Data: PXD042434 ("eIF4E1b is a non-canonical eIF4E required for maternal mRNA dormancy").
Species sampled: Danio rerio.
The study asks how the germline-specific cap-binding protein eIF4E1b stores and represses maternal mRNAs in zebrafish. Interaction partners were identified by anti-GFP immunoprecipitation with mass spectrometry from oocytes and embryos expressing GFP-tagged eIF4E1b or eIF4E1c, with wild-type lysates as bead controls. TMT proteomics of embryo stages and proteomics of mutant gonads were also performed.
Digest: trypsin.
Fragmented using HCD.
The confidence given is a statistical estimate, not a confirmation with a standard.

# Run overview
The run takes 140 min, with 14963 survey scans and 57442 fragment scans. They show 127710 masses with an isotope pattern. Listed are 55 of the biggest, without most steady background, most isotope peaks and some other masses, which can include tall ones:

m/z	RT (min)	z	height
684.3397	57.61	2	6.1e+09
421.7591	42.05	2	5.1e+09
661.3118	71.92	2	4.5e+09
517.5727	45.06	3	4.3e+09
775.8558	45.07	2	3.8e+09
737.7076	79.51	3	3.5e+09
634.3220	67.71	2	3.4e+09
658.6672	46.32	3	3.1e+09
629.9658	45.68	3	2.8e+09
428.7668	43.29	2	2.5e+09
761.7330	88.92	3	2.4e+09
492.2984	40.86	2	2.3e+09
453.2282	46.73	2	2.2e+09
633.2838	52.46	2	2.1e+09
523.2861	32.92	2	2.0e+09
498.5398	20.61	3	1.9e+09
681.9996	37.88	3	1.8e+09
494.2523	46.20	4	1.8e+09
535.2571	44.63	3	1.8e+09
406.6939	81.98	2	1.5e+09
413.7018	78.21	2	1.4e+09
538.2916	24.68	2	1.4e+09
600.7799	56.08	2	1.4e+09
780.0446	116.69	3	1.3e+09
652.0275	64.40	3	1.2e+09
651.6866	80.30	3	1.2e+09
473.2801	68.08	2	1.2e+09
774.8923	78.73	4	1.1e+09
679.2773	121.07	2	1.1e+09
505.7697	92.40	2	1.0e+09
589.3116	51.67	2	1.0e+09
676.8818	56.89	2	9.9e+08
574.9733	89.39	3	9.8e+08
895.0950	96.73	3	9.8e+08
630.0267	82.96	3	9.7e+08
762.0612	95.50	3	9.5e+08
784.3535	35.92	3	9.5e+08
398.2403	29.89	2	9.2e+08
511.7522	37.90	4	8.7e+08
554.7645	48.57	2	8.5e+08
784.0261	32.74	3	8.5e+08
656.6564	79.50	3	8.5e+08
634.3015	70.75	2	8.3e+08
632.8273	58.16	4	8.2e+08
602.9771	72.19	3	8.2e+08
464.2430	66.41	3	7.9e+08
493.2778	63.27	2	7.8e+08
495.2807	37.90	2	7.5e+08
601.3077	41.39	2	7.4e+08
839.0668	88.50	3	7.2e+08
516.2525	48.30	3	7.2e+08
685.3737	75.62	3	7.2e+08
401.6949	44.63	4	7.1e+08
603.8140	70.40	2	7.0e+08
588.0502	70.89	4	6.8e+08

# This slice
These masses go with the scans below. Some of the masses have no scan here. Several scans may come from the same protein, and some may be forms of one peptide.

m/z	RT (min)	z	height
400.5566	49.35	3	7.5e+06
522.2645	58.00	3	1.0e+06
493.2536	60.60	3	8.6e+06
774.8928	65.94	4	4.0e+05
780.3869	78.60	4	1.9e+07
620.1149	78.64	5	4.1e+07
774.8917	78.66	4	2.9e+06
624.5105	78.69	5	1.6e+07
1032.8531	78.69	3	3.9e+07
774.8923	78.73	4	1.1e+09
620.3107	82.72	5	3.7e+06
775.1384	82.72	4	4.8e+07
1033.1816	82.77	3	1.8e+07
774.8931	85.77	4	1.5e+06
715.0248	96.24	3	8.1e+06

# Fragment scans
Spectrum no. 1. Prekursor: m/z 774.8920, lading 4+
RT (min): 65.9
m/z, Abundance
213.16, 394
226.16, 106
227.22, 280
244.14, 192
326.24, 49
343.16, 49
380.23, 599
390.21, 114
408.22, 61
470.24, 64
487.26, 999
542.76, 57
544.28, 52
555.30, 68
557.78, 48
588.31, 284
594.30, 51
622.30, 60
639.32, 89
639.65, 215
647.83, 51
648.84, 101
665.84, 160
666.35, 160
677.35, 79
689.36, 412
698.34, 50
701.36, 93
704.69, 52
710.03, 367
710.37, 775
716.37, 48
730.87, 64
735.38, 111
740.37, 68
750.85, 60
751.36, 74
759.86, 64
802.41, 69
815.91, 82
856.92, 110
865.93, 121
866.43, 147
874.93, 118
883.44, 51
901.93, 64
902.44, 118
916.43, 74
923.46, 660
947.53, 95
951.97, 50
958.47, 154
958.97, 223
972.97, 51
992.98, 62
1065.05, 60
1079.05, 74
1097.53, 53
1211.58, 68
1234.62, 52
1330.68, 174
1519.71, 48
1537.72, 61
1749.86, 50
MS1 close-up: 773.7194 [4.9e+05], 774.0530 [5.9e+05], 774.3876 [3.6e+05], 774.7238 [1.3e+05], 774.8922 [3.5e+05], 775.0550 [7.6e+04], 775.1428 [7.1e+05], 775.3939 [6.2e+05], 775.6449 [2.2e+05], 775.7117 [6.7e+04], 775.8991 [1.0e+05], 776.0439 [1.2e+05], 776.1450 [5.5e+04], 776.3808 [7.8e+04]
Fragment assignments: {"487.26": "y5", "923.46": "y9", "689.36": "y7", "213.16": "b2", "588.31": "y6", "244.14": "y5^2+", "1330.68": "y14-H2O", "666.35": "y14-H2O^2+ 13C", "665.84": "y14-H2O^2+", "866.43": "b16-NH3^2+", "865.93": "b16-H2O^2+", "874.93": "b16^2+", "390.21": "y4", "648.84": "b12^2+", "947.53": "b9", "1079.05": "b21-NH3^2+", "470.24": "y5-NH3", "1234.62": "y13-NH3", "951.97": "b18^2+", "326.24": "b3", "343.16": "internal LND", "716.37": "y15-H2O^2+"}
Match: VILNDAAHLPHDYSTTPGGTLFSTTPGGTR
Certainty: 0.90
From: Eukaryotic translation initiation factor 4E-binding protein 1 (eif4ebp1, Q6PFS8)

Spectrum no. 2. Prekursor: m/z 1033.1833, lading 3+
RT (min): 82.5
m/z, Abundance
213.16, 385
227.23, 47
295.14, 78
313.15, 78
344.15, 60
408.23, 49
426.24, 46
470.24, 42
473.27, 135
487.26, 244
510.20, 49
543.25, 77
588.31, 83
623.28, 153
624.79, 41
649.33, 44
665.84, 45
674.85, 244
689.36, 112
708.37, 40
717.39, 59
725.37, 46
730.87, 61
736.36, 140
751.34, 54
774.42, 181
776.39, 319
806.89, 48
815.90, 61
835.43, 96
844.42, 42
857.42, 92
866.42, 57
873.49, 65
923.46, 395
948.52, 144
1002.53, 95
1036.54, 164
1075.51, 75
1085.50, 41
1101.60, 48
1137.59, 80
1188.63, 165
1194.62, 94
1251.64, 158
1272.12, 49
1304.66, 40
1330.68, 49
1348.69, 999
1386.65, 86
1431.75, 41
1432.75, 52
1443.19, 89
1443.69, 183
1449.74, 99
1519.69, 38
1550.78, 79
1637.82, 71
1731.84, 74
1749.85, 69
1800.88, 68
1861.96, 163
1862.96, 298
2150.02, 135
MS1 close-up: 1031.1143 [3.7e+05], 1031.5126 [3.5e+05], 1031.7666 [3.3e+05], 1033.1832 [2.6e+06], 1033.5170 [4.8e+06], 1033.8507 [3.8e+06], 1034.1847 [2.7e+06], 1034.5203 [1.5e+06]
Against scan 1, the neutral mass is about 0.99 Da heavier. Recurring here: scan 1's b2, y5, y6, y7 and y9. Moved by the same mass, divided by the ion's charge: scan 1's b9 to 948.52, b12^2+ to 649.33.
Fragment assignments: {"1348.69": "y14", "923.46": "y9", "213.16": "b2", "776.39": "y8", "487.26": "y5", "674.85": "y14^2+", "1443.69": "b13-NH3", "1036.54": "y10", "1251.64": "y13", "948.52": "b9", "2150.02": "y21", "689.36": "y7", "1449.74": "y15", "835.43": "b8", "1194.62": "y12", "1443.19": "y28^2+", "1386.65": "y27^2+", "588.31": "y6", "1137.59": "y11", "1550.78": "y16", "313.15": "internal TPGG", "1075.51": "y21^2+", "1731.84": "b16-H2O", "1637.82": "y17", "1749.85": "b16", "1800.88": "y18", "815.90": "b15-H2O^2+", "730.87": "b13^2+", "344.15": "internal LN(+0.98)D", "866.42": "b16-H2O^2+", "1330.68": "y14-H2O", "426.24": "internal PGGTL", "725.37": "y15^2+", "665.84": "y14-H2O^2+", "649.33": "b12^2+", "470.24": "y5-NH3"}
Match: VILN(+0.98)DAAHLPHDYSTTPGGTLFSTTPGGTR
Certainty: 0.80
From: Eukaryotic translation initiation factor 4E-binding protein 1 (eif4ebp1, Q6PFS8), if the peptide is right

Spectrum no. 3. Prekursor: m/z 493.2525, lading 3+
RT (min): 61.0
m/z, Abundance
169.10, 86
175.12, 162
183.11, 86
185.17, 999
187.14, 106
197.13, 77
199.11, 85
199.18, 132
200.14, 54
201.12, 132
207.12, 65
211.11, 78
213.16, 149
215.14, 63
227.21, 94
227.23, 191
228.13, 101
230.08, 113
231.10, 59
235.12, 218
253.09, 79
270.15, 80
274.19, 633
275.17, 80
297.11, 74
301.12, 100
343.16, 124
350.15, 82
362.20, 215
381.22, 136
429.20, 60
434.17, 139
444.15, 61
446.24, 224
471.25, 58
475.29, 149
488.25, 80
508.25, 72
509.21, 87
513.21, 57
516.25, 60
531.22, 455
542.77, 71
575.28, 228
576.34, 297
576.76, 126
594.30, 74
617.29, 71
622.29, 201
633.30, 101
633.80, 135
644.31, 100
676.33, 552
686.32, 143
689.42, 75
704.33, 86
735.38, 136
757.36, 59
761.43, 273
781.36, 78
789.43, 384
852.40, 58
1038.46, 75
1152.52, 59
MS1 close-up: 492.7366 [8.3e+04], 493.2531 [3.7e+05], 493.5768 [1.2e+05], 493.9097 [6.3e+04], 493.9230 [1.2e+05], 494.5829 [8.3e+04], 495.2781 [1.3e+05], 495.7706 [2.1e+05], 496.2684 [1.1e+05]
Fragment assignments: {"185.17": "a2", "531.22": "y4", "213.16": "b2", "434.17": "y3", "633.80": "y11^2+ 13C", "576.76": "y10^2+", "343.16": "internal LND", "633.30": "y11^2+", "301.12": "internal NDA", "644.31": "y5", "350.15": "internal PHD", "781.36": "y6", "1038.46": "y9", "297.11": "y2", "1152.52": "y10", "852.40": "y7", "513.21": "y4-H2O"}
Match: VILNDAAHLPHDY
Certainty: 0.99
From: Eukaryotic translation initiation factor 4E-binding protein 1 (eif4ebp1, Q6PFS8)

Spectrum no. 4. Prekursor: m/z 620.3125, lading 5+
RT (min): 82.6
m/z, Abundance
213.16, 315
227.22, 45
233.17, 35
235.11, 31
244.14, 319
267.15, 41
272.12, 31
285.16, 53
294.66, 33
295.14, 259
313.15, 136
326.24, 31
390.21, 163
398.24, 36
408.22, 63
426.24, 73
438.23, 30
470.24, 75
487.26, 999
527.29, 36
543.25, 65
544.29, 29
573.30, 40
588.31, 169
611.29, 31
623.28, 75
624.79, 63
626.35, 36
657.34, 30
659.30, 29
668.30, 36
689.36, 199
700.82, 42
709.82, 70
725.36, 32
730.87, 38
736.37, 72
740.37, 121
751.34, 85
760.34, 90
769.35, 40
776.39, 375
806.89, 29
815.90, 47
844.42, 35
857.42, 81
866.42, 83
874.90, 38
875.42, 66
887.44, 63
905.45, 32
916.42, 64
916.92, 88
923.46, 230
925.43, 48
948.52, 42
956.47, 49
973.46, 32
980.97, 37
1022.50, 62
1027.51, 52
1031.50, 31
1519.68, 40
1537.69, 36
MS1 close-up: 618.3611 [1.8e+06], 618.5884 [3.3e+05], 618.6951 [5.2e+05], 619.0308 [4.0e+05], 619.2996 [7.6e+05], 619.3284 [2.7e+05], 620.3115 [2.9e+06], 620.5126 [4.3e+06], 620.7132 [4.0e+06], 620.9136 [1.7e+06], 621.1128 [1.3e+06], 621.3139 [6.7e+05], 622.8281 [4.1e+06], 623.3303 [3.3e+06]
Relative to scan 1, the neutral mass is about 0.99 Da heavier. The peaks in common include that scan's b2, b3, y4, y5, y5^2+, y6, y7 and y9. Shifted by that mass, divided by the ion's charge: that scan's b9 to 948.52, b16^2+ to 875.42.
Fragment assignments: {"487.26": "y5", "776.39": "y8", "244.14": "y5^2+", "213.16": "b2", "923.46": "y9", "689.36": "y7", "588.31": "y6", "390.21": "y4", "313.15": "internal TPGG", "866.42": "b16-H2O^2+", "470.24": "y5-NH3", "426.24": "internal PGGTL", "875.42": "b16^2+", "1022.50": "b20-H2O^2+", "815.90": "b15-H2O^2+", "948.52": "b9", "573.30": "internal PGGTLF", "730.87": "b13^2+", "980.97": "b19^2+", "294.66": "y6^2+", "905.45": "y9-H2O", "1031.50": "b20^2+", "235.11": "internal FS", "326.24": "b3"}
Match: VILN(+0.98)DAAHLPHDYSTTPGGTLFSTTPGGTR
Certainty: 0.60
From: Eukaryotic translation initiation factor 4E-binding protein 1 (eif4ebp1, Q6PFS8), if the peptide is right

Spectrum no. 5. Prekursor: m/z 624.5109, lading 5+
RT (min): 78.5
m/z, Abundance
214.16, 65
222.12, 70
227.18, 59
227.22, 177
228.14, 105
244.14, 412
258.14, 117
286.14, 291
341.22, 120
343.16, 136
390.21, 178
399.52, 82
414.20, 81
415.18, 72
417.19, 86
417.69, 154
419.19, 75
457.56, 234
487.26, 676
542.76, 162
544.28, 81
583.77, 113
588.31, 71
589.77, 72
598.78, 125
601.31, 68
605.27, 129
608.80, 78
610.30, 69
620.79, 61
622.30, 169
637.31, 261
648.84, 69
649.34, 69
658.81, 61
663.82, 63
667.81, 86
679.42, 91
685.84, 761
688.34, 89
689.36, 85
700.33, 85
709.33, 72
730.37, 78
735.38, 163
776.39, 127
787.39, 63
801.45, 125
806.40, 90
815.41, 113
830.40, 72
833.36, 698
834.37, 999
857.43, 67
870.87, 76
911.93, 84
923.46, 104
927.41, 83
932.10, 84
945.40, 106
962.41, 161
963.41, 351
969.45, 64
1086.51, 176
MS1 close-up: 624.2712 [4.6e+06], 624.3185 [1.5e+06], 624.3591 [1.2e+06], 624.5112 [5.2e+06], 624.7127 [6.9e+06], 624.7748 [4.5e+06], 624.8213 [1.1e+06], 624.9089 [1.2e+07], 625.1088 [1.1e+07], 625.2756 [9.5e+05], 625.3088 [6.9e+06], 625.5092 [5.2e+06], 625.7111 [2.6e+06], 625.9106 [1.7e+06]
Fragment assignments: no assignments
Match: no confident match

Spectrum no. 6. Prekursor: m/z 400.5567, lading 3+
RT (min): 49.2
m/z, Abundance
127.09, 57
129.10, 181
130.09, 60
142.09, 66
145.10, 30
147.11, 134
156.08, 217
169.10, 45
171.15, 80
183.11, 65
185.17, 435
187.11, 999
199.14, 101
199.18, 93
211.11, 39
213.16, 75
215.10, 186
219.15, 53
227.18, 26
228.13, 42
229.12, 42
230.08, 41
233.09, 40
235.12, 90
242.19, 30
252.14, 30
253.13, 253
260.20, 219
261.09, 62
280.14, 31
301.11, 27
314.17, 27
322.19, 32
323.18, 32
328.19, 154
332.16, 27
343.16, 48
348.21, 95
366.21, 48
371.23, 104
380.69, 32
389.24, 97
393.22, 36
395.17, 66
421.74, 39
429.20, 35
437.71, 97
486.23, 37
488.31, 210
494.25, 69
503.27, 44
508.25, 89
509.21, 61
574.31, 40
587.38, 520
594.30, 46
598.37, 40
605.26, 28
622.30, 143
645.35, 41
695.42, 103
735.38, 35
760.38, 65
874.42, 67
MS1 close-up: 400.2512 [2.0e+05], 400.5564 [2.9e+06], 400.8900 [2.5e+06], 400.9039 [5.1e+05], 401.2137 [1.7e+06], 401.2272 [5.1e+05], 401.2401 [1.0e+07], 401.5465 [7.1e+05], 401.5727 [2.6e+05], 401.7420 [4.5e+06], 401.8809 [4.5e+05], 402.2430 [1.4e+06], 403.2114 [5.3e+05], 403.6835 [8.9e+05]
Against scan 3, the neutral mass is about 278.09 Da lighter. Shared peaks include that scan's b2. Shifted by that mass: scan 3's y3 to 156.08 (y1 here), y4 to 253.13 (y2 here), y5 to 366.21 (y3 here), y6 to 503.27 (y4 here), y7 to 574.31 (y5 here).
Fragment assignments: {"185.17": "a2", "253.13": "y2", "156.08": "y1", "437.71": "y8^2+", "235.12": "y2-H2O", "213.16": "b2", "494.25": "y9^2+", "874.42": "y8", "395.17": "internal DAAH", "760.38": "y7", "343.16": "internal LND", "366.21": "y3", "503.27": "y4", "645.35": "y6", "574.31": "y5", "393.22": "internal AAHL", "429.20": "y8-NH3^2+", "380.69": "y7^2+", "322.19": "internal AHL", "323.18": "y6^2+", "280.14": "internal AAH", "252.14": "y4^2+", "301.11": "internal NDA"}
Match: VILNDAAHLPH
Certainty: 0.99
From: Eukaryotic translation initiation factor 4E-binding protein 1 (eif4ebp1, Q6PFS8)

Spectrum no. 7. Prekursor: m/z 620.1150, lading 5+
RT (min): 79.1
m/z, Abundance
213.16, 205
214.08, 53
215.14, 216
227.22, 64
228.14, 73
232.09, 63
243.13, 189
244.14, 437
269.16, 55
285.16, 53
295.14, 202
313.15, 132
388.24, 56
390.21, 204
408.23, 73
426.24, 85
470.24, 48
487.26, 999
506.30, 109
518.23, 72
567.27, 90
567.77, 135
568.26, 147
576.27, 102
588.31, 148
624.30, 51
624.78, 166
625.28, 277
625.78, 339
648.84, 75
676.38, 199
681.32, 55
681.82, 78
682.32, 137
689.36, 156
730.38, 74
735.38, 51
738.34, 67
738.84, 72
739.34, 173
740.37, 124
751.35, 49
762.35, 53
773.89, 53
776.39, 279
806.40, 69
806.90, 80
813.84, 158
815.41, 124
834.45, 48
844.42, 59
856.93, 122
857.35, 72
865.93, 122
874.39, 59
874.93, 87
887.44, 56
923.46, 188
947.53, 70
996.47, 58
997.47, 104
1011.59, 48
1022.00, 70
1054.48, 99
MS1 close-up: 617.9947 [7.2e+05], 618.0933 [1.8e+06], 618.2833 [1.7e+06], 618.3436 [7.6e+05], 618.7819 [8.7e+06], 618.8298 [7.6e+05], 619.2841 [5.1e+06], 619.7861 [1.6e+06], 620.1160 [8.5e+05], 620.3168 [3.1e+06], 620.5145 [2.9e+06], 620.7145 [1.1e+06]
The same neutral mass as scan 1, at another charge, but 13 min later. Shared peaks include that scan's b12^2+, b16^2+, y4, y5, y5^2+, y6, y7 and y9.
Fragment assignments: {"487.26": "y5", "244.14": "y5^2+", "776.39": "y8", "215.14": "internal TL", "213.16": "b2", "390.21": "y4", "923.46": "y9", "689.36": "y7", "588.31": "y6", "313.15": "internal TPGG", "815.41": "b15-H2O^2+", "865.93": "b16-H2O^2+", "874.93": "b16^2+", "426.24": "internal PGGTL", "648.84": "b12^2+", "730.38": "b13^2+", "228.14": "internal LN", "947.53": "b9", "1022.00": "b20-H2O^2+", "773.89": "b14^2+", "834.45": "b8", "470.24": "y5-NH3"}
Match: VILNDAAHLPHDYSTTPGGTLFSTTPGGTR
Certainty: 0.90
From: Eukaryotic translation initiation factor 4E-binding protein 1 (eif4ebp1, Q6PFS8)

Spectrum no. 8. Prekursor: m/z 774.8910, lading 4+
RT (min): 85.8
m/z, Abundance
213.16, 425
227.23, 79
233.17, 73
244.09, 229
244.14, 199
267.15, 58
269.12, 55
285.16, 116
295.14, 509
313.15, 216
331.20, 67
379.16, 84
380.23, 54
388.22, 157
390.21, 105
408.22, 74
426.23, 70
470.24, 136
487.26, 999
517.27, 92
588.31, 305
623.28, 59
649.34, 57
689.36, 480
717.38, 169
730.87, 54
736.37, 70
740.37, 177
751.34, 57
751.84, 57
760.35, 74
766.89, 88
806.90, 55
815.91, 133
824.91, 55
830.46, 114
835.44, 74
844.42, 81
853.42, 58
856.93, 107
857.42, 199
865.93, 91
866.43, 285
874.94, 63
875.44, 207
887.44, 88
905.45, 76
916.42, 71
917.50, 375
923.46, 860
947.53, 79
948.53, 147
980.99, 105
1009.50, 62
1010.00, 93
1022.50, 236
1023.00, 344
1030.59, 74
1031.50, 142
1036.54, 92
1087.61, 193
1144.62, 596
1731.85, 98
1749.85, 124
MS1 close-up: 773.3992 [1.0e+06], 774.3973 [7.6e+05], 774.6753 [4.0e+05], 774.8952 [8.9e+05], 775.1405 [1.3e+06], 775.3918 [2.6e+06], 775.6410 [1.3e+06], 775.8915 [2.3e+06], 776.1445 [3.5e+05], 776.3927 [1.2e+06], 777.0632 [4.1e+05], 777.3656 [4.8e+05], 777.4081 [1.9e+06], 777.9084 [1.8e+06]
The same neutral mass as scan 7, at another charge, but 7 min later. Recurring here: scan 7's b9, b16^2+, y4, y5, y5^2+, y6, y7 and y9.
Fragment assignments: {"487.26": "y5", "923.46": "y9", "689.36": "y7", "213.16": "b2", "1023.00": "b20-NH3^2+ 13C", "588.31": "y6", "866.43": "b16-NH3^2+", "1022.50": "b20-NH3^2+", "313.15": "internal TPGG", "244.14": "y5^2+", "470.24": "y5-NH3", "815.91": "b15-NH3^2+", "390.21": "y4", "1731.85": "b16-NH3", "1036.54": "y10", "865.93": "b16-H2O^2+", "766.89": "y16-H2O^2+", "947.53": "b9", "905.45": "y9-H2O", "426.23": "internal PGGTL", "874.94": "b16^2+"}
Match: VILNDAAHLPHDYSTTPGGTLFSTTPGGTR
Certainty: 0.90
From: Eukaryotic translation initiation factor 4E-binding protein 1 (eif4ebp1, Q6PFS8)

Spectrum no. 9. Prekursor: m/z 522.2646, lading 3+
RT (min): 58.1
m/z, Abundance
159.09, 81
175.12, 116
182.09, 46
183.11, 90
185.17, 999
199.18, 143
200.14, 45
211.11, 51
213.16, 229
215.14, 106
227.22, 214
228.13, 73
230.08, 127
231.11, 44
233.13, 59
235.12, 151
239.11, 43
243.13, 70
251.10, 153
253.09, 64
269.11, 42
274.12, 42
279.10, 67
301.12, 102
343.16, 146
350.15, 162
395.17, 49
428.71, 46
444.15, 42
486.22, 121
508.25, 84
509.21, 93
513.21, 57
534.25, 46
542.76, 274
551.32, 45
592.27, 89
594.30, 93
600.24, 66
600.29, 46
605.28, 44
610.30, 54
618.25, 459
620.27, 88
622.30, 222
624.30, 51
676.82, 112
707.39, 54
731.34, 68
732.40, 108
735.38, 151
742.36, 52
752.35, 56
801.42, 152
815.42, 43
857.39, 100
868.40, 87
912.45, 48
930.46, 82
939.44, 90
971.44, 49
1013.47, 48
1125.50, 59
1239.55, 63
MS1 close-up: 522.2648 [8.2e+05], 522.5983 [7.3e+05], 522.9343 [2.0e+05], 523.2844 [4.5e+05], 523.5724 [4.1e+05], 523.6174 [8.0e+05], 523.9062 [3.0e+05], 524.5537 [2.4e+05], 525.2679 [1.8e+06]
Compared with scan 3, this peptide measures about 87.04 Da heavier. Recurring here: scan 3's b2. Moved by the same mass: scan 3's y4 to 618.25 (y5 here), y5 to 731.34 (y6 here), y6 to 868.40 (y7 here), y7 to 939.44 (y8 here), y9 to 1125.50 (y10 here).
Fragment assignments: {"185.17": "a2", "618.25": "y5", "213.16": "b2", "350.15": "internal PHD", "251.10": "y2-H2O", "343.16": "internal LND", "676.82": "y12^2+", "301.12": "internal NDA", "939.44": "y8", "620.27": "y11^2+", "868.40": "y7", "731.34": "y6", "600.24": "y5-H2O", "1239.55": "y11", "1125.50": "y10", "513.21": "internal PHDY", "395.17": "internal DAAH", "269.11": "y2"}
Match: VILNDAAHLPHDYS
Certainty: 0.99
From: Eukaryotic translation initiation factor 4E-binding protein 1 (eif4ebp1, Q6PFS8)

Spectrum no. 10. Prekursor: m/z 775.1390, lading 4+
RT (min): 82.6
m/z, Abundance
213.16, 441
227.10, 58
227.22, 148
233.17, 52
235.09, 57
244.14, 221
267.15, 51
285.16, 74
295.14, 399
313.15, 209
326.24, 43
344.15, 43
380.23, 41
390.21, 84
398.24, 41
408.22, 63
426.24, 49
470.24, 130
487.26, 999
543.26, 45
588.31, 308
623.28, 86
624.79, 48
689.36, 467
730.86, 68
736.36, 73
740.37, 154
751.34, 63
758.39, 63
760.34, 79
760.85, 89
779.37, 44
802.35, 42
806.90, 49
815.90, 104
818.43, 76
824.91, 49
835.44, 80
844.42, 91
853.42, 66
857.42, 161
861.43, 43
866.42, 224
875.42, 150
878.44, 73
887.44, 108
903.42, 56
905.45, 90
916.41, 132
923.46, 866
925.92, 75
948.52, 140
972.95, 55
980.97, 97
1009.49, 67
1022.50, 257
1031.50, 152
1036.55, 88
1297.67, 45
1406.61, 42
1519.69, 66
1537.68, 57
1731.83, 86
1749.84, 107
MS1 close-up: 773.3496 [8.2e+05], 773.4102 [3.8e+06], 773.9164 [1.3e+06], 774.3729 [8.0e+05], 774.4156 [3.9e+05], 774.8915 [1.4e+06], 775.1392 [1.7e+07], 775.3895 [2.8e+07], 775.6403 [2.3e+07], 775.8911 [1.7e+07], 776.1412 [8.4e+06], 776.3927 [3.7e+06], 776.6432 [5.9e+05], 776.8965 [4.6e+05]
Against scan 1, the neutral mass is about 0.99 Da heavier. The peaks in common include scan 1's b2, b3, y4, y5, y5^2+, y6, y7 and y9. Shifted by that mass, divided by the ion's charge: that scan's b9 to 948.52, b16^2+ to 875.42.
Fragment assignments: {"487.26": "y5", "923.46": "y9", "689.36": "y7", "213.16": "b2", "588.31": "y6", "1022.50": "b20-H2O^2+", "866.42": "b16-H2O^2+", "244.14": "y5^2+", "313.15": "internal TPGG", "1031.50": "b20^2+", "875.42": "b16^2+", "948.52": "b9", "470.24": "y5-NH3", "1749.84": "b16", "815.90": "b15-H2O^2+", "980.97": "b19^2+", "905.45": "y9-H2O", "1036.55": "y10", "1731.83": "b16-H2O", "390.21": "y4", "835.44": "b8", "730.86": "b13^2+", "758.39": "y8-H2O", "426.24": "internal PGGTL", "824.91": "b15^2+", "1297.67": "b12", "326.24": "b3", "344.15": "internal LN(+0.98)D"}
Match: VILN(+0.98)DAAHLPHDYSTTPGGTLFSTTPGGTR
Certainty: 0.90
From: Eukaryotic translation initiation factor 4E-binding protein 1 (eif4ebp1, Q6PFS8)

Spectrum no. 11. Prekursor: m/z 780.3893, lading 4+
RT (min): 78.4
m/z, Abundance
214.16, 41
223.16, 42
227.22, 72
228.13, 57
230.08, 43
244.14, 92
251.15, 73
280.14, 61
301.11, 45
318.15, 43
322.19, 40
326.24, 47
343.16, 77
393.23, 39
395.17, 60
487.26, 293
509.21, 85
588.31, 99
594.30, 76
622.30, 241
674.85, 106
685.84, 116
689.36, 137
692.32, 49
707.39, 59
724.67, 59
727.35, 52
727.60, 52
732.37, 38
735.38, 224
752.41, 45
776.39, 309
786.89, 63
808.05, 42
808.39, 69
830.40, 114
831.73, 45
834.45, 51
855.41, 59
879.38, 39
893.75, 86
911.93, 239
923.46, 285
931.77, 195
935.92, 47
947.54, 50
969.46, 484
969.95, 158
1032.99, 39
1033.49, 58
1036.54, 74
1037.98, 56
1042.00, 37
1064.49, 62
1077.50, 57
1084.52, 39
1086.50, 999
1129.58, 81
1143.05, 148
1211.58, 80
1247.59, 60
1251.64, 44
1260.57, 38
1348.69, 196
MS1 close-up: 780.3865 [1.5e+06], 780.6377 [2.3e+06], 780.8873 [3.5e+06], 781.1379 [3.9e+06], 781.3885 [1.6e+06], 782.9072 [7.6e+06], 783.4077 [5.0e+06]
Fragment assignments: no assignments
Match: no reliable match

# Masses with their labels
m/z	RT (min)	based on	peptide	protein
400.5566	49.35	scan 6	VILNDAAHLPH	eif4ebp1
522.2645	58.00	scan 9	VILNDAAHLPHDYS	eif4ebp1
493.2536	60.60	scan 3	VILNDAAHLPHDY	eif4ebp1
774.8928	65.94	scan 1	VILNDAAHLPHDYSTTPGGTLFSTTPGGTR	eif4ebp1
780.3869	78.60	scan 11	unknown	-
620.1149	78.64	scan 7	VILNDAAHLPHDYSTTPGGTLFSTTPGGTR	eif4ebp1
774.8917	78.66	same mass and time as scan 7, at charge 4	VILNDAAHLPHDYSTTPGGTLFSTTPGGTR	eif4ebp1
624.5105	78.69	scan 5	unknown	-
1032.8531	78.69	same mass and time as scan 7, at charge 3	VILNDAAHLPHDYSTTPGGTLFSTTPGGTR	eif4ebp1
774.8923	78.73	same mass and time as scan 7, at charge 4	VILNDAAHLPHDYSTTPGGTLFSTTPGGTR	eif4ebp1
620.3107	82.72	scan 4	VILN(+0.98)DAAHLPHDYSTTPGGTLFSTTPGGTR (uncertain)	eif4ebp1, if the peptide is right
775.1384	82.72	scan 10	VILN(+0.98)DAAHLPHDYSTTPGGTLFSTTPGGTR	eif4ebp1
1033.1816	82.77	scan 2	VILN(+0.98)DAAHLPHDYSTTPGGTLFSTTPGGTR (uncertain)	eif4ebp1, if the peptide is right
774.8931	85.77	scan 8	VILNDAAHLPHDYSTTPGGTLFSTTPGGTR	eif4ebp1
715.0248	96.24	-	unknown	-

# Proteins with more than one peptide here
- Scans 1, 3, 6, 7, 8, 9 and 10: 4 peptides of Eukaryotic translation initiation factor 4E-binding protein 1 (eif4ebp1, Q6PFS8). These scans cover residues 19-48 of its 120 residues. Scans 2 and 4 may belong here too.